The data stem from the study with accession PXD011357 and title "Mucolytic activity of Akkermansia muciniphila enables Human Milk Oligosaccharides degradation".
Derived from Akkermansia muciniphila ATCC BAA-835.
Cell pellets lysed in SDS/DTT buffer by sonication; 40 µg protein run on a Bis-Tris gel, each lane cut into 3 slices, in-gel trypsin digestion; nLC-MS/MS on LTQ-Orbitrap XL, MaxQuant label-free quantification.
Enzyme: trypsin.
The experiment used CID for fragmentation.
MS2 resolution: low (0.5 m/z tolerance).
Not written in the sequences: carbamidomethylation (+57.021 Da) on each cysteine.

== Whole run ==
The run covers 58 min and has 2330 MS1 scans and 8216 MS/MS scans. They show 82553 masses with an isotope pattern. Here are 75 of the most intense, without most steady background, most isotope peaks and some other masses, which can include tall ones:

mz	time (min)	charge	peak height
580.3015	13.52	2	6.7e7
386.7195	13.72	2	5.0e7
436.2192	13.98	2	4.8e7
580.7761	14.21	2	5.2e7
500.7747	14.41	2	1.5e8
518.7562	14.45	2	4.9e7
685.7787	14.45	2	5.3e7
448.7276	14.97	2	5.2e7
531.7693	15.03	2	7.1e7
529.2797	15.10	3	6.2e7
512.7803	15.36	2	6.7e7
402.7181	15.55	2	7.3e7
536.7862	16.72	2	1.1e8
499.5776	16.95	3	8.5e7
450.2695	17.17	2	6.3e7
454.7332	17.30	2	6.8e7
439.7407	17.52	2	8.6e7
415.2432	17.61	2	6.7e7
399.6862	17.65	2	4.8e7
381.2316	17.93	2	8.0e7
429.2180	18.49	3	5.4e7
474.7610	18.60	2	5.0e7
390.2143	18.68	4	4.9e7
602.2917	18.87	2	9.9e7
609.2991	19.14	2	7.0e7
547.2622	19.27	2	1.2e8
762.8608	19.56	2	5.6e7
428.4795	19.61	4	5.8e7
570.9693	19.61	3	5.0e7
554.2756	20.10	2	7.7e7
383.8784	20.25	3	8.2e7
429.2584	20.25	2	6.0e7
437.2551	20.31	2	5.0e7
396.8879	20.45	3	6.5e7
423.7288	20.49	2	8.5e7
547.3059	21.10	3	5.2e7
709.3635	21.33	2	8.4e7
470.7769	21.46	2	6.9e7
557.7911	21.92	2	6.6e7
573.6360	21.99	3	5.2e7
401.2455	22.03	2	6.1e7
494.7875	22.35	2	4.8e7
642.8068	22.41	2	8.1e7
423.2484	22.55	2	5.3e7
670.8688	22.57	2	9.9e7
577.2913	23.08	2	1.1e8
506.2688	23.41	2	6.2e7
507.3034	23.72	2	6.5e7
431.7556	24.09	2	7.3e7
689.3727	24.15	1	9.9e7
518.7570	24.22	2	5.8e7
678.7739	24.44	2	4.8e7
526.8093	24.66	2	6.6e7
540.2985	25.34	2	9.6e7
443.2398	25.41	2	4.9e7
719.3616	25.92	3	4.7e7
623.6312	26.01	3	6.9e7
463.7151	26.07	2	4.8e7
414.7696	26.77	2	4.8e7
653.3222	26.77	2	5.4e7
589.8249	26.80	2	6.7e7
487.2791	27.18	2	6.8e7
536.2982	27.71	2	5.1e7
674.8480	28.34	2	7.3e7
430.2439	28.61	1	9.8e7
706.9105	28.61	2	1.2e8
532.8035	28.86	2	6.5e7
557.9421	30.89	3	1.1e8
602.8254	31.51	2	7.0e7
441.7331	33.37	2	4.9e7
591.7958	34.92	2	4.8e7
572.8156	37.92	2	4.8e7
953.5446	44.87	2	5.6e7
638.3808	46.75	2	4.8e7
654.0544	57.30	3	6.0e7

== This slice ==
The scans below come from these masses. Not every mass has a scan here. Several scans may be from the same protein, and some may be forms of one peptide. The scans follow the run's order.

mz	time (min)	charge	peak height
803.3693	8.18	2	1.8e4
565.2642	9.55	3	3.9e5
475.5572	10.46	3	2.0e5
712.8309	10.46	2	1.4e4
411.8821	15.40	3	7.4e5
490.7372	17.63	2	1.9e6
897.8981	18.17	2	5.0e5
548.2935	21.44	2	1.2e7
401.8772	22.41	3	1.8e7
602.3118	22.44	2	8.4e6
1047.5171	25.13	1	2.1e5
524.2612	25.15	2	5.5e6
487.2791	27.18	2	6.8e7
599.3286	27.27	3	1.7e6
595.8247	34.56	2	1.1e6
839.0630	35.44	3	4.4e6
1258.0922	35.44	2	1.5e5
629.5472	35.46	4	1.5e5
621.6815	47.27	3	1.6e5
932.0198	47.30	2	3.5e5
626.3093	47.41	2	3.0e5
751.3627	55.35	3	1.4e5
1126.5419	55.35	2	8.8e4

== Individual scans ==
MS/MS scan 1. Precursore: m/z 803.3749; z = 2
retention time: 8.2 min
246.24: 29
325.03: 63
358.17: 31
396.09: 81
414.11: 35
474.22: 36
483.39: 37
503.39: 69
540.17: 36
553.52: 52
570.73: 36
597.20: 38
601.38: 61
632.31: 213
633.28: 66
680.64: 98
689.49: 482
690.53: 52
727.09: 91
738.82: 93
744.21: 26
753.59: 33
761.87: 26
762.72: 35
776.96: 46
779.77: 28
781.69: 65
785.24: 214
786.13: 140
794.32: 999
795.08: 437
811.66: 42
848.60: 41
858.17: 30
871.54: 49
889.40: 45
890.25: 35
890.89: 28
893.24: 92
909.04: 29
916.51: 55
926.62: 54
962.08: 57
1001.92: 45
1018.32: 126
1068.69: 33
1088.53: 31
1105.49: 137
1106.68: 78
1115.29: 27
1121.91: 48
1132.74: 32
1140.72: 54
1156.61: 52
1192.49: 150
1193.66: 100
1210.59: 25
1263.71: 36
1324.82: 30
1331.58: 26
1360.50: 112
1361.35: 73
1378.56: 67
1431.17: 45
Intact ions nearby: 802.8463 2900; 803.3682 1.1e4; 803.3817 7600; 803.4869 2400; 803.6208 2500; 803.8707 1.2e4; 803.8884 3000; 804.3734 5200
Peak labels: {"y2": 246.24, "b3-H2O": 325.03, "y3-NH3": 358.17, "b4-H2O": 396.09, "b4": 414.11, "y4": 503.39, "y5": 632.31, "y5 isotope": 633.28, "y12^2": 689.49, "y13^2": 738.82, "precursor-H2O^2": 794.32, "y7": 889.40, "y8": 1018.32, "y9-NH3": 1088.53, "y9": 1105.49, "y9 isotope": 1106.68, "y10": 1192.49, "y10 isotope": 1193.66, "b12": 1360.50, "b12 isotope": 1361.35}
Plausible peptides:
  EVNASSEQEEKEAR [confident, 99%]

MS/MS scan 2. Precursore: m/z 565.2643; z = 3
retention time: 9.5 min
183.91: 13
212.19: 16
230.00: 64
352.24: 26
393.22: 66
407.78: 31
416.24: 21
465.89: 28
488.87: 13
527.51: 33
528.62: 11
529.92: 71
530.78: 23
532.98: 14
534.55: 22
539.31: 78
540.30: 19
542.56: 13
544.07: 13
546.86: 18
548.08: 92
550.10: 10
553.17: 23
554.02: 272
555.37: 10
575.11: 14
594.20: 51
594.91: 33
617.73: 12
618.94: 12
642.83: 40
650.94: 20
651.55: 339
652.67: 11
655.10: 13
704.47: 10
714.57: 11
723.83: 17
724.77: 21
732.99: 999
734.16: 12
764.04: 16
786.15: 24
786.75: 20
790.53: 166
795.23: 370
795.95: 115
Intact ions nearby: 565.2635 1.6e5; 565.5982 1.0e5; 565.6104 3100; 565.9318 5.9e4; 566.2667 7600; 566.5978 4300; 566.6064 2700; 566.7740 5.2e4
Peak labels: {"b2": 230.00, "y6^2": 352.24, "b3": 393.22, "y7^2": 416.24, "y8^2": 465.89, "y9^2": 529.92, "y10^2": 594.20, "y11^2": 651.55, "y12^2": 732.99, "y13^2": 790.53}
Plausible peptides:
  NDYNEQVQKENNAK [confident, 99%]

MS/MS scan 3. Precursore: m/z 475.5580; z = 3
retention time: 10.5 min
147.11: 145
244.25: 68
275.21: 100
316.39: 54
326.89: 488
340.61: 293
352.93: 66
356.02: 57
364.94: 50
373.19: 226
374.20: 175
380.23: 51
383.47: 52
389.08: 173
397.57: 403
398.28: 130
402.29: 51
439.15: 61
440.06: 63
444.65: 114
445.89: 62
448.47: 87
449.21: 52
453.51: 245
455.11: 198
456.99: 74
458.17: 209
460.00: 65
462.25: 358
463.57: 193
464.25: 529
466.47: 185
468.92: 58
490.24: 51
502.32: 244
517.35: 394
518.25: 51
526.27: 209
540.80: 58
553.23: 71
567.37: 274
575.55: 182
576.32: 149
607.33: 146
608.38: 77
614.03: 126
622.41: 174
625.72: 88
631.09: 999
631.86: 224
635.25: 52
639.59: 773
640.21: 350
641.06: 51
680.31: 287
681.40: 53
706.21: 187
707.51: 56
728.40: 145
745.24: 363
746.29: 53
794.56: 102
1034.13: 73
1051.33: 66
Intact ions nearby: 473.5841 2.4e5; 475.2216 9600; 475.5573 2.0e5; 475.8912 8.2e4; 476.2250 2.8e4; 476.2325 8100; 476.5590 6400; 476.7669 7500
Peak labels: {"y1": 147.11, "y2": 275.21, "y5^2": 316.39, "b5^2": 340.61, "y6^2": 373.19, "b6^2": 397.57, "b3": 402.29, "y7^2": 455.11, "b7^2": 462.25, "y4": 502.32, "b4 or b8-H2O^2": 517.35, "b8^2": 526.27, "b9^2": 575.55, "y5 or b10-H2O^2": 631.09, "b10^2": 639.59, "b5": 680.31, "b5 isotope": 681.40, "y6": 745.24, "y6 isotope": 746.29, "b6": 794.56, "b8": 1051.33}
Plausible peptides:
  MRNDYNEQVQK [confident, 99%]

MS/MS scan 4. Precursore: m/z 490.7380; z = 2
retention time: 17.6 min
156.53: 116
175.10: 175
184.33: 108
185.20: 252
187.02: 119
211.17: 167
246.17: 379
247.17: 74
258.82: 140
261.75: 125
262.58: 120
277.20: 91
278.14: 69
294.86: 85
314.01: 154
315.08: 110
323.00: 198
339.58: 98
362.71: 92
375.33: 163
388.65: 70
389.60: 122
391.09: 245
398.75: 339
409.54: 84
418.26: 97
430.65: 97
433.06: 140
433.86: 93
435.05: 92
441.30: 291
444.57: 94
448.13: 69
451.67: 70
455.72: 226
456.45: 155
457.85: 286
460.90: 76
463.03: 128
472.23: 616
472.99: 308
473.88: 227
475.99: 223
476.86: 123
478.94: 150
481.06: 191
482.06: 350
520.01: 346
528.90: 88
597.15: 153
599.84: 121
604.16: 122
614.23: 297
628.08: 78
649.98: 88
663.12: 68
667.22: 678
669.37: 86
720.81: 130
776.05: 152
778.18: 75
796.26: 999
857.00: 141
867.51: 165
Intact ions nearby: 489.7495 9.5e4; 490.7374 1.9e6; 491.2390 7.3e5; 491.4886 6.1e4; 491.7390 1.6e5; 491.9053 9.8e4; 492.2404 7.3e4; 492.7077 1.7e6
Peak labels: {"y1": 175.10, "b2": 185.20, "b3": 314.01, "y3": 391.09, "y6^2": 398.75, "precursor-H2O^2": 482.06, "y4": 520.01, "y5": 667.22, "y6": 796.26, "y7": 867.51}
Plausible peptides:
  LAEFEESR [confident, 99%]

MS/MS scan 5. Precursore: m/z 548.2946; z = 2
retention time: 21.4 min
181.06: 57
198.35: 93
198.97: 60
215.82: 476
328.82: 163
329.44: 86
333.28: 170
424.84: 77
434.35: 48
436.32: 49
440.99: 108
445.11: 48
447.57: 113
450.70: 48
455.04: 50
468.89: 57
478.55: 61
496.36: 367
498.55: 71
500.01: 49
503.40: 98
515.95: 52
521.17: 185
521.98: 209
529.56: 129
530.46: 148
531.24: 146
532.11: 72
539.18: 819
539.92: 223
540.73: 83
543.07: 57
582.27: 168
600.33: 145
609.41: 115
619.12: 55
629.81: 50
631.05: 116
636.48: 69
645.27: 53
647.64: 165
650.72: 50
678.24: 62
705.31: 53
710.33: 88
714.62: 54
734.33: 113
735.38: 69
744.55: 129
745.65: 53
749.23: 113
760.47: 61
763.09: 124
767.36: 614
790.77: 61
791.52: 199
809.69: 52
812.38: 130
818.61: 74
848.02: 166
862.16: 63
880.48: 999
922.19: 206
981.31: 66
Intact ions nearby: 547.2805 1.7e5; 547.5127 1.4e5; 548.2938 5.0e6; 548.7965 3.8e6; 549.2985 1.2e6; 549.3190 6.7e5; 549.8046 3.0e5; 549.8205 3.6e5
Peak labels: {"b2-NH3": 198.97, "b2": 215.82, "y3": 333.28, "y8^2": 440.99, "y4": 496.36, "precursor-H2O^2": 539.18, "b6-H2O": 582.27, "b6": 600.33, "y5": 609.41, "y6": 710.33, "y7": 767.36, "y8": 880.48}
Plausible peptides:
  SQIGTLYGTR [confident, 99%]

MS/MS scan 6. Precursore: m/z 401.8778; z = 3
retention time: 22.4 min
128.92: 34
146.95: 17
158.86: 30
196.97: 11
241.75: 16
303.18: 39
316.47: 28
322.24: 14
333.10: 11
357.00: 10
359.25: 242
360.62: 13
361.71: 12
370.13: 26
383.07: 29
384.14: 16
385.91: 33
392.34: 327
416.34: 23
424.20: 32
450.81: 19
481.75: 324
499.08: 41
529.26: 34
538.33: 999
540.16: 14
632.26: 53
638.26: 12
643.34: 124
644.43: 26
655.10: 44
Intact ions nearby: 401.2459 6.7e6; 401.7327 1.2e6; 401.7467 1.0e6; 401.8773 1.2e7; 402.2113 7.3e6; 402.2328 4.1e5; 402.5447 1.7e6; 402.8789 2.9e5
Peak labels: {"b2": 128.92, "y2": 303.18, "y9^3": 359.25, "y7^2": 424.20, "y8^2": 481.75, "y9-H2O^2": 529.26, "y9^2": 538.33}
Plausible peptides:
  GALDCLGVDKR [fairly confident, 90%]

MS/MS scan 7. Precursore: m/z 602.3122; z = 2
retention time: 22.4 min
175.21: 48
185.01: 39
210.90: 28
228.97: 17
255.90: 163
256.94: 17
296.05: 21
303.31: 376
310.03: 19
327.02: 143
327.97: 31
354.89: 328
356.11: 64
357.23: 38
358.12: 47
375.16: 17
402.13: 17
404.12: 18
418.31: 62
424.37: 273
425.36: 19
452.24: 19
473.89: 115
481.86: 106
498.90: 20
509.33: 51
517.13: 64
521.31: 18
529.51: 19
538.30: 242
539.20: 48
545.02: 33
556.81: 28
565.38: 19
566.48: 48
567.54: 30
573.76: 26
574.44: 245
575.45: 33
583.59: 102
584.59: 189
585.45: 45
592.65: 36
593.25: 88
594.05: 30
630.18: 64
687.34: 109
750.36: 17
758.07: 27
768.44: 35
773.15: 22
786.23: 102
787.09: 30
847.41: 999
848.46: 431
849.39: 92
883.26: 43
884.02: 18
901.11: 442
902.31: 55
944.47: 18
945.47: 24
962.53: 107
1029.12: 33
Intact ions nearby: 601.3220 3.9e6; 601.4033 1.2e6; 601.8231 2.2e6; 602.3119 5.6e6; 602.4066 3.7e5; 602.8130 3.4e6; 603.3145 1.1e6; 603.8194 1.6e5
The same neutral mass as scan 6, at another charge and at about the same time. The peaks in common include scan 6's y2, y7^2, y8^2 and y9^2.
Peak labels: {"y1": 175.21, "y2": 303.31, "y3": 418.31, "y7^2": 424.37, "y8^2": 481.86, "y9^2": 538.30, "y10^2": 573.76, "y5": 574.44, "y5 isotope": 575.45, "precursor-H2O^2": 593.25, "b6": 630.18, "y6 or b7": 687.34, "b8-H2O": 768.44, "b8": 786.23, "b8 isotope": 787.09, "y7": 847.41, "y7 isotope": 848.46, "b9-H2O": 883.26, "b9": 901.11, "b9 isotope": 902.31, "y8-NH3": 945.47, "y8": 962.53}
Plausible peptides:
  GALDCLGVDKR [confident, 99%]

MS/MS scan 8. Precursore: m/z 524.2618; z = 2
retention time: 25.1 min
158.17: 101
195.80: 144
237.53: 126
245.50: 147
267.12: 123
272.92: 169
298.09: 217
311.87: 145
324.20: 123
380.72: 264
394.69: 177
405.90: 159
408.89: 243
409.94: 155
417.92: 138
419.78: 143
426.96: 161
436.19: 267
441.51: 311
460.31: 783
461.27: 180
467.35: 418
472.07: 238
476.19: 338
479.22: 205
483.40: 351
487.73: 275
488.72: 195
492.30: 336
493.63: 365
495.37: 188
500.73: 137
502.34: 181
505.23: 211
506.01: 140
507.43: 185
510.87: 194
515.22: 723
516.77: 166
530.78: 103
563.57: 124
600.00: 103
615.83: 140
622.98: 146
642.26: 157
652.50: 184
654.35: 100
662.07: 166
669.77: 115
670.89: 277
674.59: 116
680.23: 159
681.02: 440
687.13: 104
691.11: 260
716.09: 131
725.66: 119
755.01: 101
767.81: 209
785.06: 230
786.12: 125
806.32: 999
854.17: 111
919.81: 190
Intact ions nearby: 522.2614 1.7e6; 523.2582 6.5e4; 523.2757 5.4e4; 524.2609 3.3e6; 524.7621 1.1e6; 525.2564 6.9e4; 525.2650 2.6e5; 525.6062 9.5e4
Compared with scan 7, this peptide measures about 156.10 Da lighter. Moved by the same mass, divided by the ion's charge: scan 7's y7 to 691.11 (y6 here), y8 to 806.32 (y7 here), y9^2 to 460.31 (y8^2 here).
Peak labels: {"y8^2": 460.31, "precursor-H2O^2": 515.22, "b7": 687.13, "y6": 691.11, "y7": 806.32}
Plausible peptides:
  GALDCLGVDK [confident, 99%]

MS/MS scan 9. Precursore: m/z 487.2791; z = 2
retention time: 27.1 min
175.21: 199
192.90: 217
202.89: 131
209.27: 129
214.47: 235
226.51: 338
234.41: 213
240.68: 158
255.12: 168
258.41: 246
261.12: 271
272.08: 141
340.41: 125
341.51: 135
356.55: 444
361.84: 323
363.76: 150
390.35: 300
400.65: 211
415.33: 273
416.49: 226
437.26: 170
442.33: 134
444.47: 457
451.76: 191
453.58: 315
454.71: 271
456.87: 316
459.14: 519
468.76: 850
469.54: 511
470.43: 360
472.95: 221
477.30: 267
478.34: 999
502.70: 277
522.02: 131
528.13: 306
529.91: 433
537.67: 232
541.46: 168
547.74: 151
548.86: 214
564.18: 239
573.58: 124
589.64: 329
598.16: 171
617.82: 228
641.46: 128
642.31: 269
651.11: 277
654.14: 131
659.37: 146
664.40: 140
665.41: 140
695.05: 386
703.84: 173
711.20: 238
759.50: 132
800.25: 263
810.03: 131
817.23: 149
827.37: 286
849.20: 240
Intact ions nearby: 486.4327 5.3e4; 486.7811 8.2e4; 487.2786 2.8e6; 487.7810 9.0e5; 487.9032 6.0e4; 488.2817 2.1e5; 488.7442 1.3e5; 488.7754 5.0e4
Peak labels: -
Plausible peptides: no reliable match

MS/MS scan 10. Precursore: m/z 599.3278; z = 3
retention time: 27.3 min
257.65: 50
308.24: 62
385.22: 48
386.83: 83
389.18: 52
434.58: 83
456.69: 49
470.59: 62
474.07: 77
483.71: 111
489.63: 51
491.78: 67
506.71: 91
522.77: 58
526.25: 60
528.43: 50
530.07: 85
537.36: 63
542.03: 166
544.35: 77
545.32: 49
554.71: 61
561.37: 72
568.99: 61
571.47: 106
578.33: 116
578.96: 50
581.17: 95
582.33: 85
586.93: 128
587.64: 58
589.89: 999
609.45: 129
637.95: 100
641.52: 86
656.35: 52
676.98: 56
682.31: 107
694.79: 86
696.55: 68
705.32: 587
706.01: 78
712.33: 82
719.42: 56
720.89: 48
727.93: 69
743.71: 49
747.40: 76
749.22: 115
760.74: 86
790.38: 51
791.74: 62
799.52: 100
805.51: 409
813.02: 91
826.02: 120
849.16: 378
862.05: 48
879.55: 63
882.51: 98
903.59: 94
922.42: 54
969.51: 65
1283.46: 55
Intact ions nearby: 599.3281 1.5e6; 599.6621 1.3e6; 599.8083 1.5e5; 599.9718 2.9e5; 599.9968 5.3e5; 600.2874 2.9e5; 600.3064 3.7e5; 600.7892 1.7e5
Peak labels: {"y5": 528.43, "b11^2": 578.33, "y6": 641.52, "y13^2": 705.32, "b14^2": 747.40, "y15^2": 805.51, "y16^2": 849.16, "b9": 882.51}
Plausible peptides:
  VSAEPGKVNWSLQPGVK [confident, 98%]

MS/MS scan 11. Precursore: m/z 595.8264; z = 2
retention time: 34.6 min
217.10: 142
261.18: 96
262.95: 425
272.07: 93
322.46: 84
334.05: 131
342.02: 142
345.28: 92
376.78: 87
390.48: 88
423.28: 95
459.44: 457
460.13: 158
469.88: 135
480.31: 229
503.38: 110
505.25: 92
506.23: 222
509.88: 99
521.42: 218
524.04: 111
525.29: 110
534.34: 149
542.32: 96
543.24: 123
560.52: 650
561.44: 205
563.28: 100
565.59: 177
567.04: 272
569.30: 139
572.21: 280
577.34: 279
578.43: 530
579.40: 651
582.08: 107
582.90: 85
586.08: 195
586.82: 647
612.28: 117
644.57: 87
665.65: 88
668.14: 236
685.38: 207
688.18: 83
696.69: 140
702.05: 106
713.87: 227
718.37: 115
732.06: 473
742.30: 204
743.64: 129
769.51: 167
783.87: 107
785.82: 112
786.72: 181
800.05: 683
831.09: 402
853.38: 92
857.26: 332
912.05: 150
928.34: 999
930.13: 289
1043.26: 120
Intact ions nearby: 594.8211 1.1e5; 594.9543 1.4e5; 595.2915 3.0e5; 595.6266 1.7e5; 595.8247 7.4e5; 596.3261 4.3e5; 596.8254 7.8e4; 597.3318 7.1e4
Peak labels: {"b2": 262.95, "b3": 334.05, "y3-H2O": 342.02, "y5": 572.21, "precursor-H2O^2": 586.82, "y6": 685.38, "b7": 732.06, "y7": 800.05, "b8": 831.09, "y8": 857.26, "y9": 928.34, "b9": 930.13, "y10": 1043.26}
Plausible peptides:
  FDAGDLIVVNK [confident, 99%]

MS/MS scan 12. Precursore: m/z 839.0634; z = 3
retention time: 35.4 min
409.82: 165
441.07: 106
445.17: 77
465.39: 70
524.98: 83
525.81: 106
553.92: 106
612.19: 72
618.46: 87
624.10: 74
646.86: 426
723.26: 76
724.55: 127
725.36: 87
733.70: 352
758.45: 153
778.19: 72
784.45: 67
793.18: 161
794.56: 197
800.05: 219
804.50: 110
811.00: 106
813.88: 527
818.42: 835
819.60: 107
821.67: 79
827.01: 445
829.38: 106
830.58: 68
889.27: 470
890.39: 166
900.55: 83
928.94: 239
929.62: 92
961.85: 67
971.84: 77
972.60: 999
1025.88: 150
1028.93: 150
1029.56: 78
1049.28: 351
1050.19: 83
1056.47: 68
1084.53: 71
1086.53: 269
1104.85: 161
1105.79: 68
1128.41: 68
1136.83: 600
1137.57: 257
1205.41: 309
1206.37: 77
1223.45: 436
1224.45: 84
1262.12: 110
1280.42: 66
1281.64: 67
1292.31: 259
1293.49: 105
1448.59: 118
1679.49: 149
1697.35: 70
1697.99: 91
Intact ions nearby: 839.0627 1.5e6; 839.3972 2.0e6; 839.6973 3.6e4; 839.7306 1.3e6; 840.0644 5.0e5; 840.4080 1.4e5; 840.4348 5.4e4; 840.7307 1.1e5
Peak labels: {"y7^2": 409.82, "b4-H2O": 441.07, "y8^2": 445.17, "b11-H2O^2": 553.92, "b12^2": 612.19, "y11^2": 646.86, "b14^2": 733.70, "y21^3": 758.45, "y14^2": 793.18, "b15^2": 813.88, "y7": 818.42, "y7 isotope": 819.60, "b8": 829.38, "b8 isotope": 830.58, "y8": 889.27, "y8 isotope": 890.39, "y16^2": 900.55, "y17^2": 928.94, "b18^2": 961.85, "y18^2": 972.60, "b19^2": 1025.88, "y19^2": 1028.93, "y9": 1049.28, "y9 isotope": 1050.19, "y20^2": 1086.53, "b21^2": 1104.85, "y21^2": 1136.83, "b12": 1223.45, "b12 isotope": 1224.45, "b13": 1280.42, "y11": 1292.31, "y11 isotope": 1293.49, "y13 or b14-H2O": 1448.59}
Plausible peptides:
  EITDISGLTHGVGWCAPQQGTCK [confident, 99%]

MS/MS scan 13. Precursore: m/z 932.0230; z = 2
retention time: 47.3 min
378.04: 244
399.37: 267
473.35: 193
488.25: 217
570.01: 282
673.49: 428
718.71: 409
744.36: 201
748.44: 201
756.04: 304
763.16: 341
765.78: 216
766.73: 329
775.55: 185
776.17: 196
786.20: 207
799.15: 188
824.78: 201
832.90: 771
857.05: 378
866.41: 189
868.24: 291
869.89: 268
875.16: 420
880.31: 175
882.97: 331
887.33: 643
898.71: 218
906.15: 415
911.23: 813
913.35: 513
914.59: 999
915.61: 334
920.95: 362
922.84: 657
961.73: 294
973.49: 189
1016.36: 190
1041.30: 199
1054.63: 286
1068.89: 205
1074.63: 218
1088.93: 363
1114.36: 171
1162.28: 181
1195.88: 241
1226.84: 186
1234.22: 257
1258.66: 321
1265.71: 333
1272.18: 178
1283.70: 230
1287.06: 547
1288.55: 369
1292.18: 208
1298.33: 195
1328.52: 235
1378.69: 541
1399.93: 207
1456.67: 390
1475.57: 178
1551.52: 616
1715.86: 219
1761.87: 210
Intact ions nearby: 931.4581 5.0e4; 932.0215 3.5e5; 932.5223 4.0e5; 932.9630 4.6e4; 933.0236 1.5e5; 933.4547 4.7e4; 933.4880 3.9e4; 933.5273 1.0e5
Peak labels: {"b6": 673.49, "b7": 744.36, "y14^2": 776.17, "y15^2": 832.90, "y16^2": 882.97, "precursor-H2O^2": 922.84, "b14": 1456.67, "y14": 1551.52}
Plausible peptides:
  VVIYTPANLTLLGTMEK [fairly confident, 90%]

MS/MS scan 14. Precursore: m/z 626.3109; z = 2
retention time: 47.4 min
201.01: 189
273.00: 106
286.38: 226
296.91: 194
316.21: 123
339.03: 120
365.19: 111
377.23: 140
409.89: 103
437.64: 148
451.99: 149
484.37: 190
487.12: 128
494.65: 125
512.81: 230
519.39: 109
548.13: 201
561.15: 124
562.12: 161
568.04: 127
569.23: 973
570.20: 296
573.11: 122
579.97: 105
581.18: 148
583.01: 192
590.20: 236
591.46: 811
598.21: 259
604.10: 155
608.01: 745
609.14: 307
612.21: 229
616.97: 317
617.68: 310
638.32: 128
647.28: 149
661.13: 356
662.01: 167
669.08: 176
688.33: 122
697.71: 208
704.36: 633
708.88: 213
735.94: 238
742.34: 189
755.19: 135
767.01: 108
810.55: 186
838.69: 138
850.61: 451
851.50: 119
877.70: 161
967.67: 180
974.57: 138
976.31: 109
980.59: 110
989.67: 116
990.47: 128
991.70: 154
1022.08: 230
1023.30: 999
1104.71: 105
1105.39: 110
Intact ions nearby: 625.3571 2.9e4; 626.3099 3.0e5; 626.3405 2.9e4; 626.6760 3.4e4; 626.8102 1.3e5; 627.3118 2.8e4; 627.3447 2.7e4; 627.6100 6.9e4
Peak labels: {"a2": 201.01, "b5": 548.13, "y10^2": 569.23, "y5": 591.46, "precursor-H2O^2": 616.97, "b6": 661.13, "b6 isotope": 662.01, "y6": 704.36, "b9": 990.47, "y9": 1023.30, "b10": 1105.39}
Plausible peptides:
  DLGDFITDLDK [confident, 99%]

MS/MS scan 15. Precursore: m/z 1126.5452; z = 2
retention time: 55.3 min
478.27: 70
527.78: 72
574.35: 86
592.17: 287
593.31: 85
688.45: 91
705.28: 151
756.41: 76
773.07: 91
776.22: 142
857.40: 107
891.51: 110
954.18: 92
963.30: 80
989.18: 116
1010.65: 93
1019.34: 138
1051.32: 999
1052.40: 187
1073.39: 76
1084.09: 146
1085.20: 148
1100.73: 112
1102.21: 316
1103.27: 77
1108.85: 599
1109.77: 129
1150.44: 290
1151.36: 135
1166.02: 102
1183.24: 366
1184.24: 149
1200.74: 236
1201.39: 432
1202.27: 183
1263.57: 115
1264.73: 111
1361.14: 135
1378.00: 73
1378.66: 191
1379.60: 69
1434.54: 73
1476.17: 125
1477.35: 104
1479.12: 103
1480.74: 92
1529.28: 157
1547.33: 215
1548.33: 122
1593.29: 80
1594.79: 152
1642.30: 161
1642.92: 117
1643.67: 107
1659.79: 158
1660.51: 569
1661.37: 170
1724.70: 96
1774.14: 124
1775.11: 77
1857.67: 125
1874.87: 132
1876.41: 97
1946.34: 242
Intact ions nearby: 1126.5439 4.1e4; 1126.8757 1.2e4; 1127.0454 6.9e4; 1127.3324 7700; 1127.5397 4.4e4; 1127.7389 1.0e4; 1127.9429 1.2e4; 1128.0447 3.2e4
Peak labels: {"y4": 478.27, "y5": 592.17, "y5 isotope": 593.31, "y6": 705.28, "b7-NH3": 756.41, "b7": 773.07, "y7": 776.22, "b8-NH3": 857.40, "y8": 891.51, "y17^2": 963.30, "b9": 989.18, "y18^2": 1019.34, "y9": 1051.32, "y9 isotope": 1052.40, "b10": 1102.21, "b10 isotope": 1103.27, "y10": 1150.44, "y10 isotope": 1151.36, "b11": 1201.39, "b11 isotope": 1202.27, "y11": 1263.57, "y11 isotope": 1264.73, "y12": 1378.66, "y12 isotope": 1379.60, "b14": 1547.33, "b14 isotope": 1548.33, "b15-NH3": 1643.67, "b15": 1660.51, "b15 isotope": 1661.37, "y15": 1724.70, "b17-H2O": 1857.67}
Plausible peptides:
  TILEAMNTDLVCDAINTAMR [confident, 99%]

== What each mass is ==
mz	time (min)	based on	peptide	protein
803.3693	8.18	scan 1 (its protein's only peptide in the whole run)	EVNASSEQEEKEAR	Ankyrin (B2UR04) (rests on one peptide)
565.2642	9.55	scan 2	NDYNEQVQKENNAK	Serine/threonine protein kinase (B2UM91)
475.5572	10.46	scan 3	MRNDYNEQVQK	Serine/threonine protein kinase (B2UM91)
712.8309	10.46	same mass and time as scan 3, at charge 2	MRNDYNEQVQK	Serine/threonine protein kinase (B2UM91)
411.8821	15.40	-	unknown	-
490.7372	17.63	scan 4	LAEFEESR	Signal peptidase I (B2UL14)
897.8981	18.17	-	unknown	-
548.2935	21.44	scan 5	SQIGTLYGTR	NIF system FeS cluster assembly NifU N-terminal domain-containing protein (B2UNK0)
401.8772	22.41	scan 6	GALDCLGVDKR	rpsL
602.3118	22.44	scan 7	GALDCLGVDKR	rpsL
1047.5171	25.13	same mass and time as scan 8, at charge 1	GALDCLGVDK	rpsL
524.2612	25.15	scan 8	GALDCLGVDK	rpsL
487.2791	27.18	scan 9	unknown	-
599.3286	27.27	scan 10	VSAEPGKVNWSLQPGVK	Serine/threonine protein kinase (B2UM91)
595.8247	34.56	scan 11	FDAGDLIVVNK	Signal peptidase I (B2UL14)
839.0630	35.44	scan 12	EITDISGLTHGVGWCAPQQGTCK	NIF system FeS cluster assembly NifU N-terminal domain-containing protein (B2UNK0)
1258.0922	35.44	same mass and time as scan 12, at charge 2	EITDISGLTHGVGWCAPQQGTCK	NIF system FeS cluster assembly NifU N-terminal domain-containing protein (B2UNK0)
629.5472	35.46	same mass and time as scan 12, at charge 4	EITDISGLTHGVGWCAPQQGTCK	NIF system FeS cluster assembly NifU N-terminal domain-containing protein (B2UNK0)
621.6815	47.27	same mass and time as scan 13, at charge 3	VVIYTPANLTLLGTMEK	Serine/threonine protein kinase (B2UM91)
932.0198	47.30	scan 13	VVIYTPANLTLLGTMEK	Serine/threonine protein kinase (B2UM91)
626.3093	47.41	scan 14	DLGDFITDLDK	Serine/threonine protein kinase (B2UM91)
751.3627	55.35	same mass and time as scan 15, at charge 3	TILEAMNTDLVCDAINTAMR	NIF system FeS cluster assembly NifU N-terminal domain-containing protein (B2UNK0)
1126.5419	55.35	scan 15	TILEAMNTDLVCDAINTAMR	NIF system FeS cluster assembly NifU N-terminal domain-containing protein (B2UNK0)

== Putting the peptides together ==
- Scans 2, 3, 10, 13 and 14: 5 peptides of Serine/threonine protein kinase (Amuc_0196, B2UM91). These scans cover residues 246-256, 318-333, 377-393 and 453-469 of its 547 residues.
- Scans 4 and 11: 2 peptides of Signal peptidase I (Amuc_1465, B2UL14). These scans cover residues 69-76 and 255-265 of its 431 residues.
- Scans 5, 12 and 15: 3 peptides of NIF system FeS cluster assembly NifU N-terminal domain-containing protein (Amuc_1902, B2UNK0). These scans cover residues 35-57, 95-114 and 149-158 of its 230 residues.
- Scans 6, 7 and 8: 2 peptides of Small ribosomal subunit protein uS12 (rpsL, B2UMU4). These scans cover residues 100-110 of its 127 residues.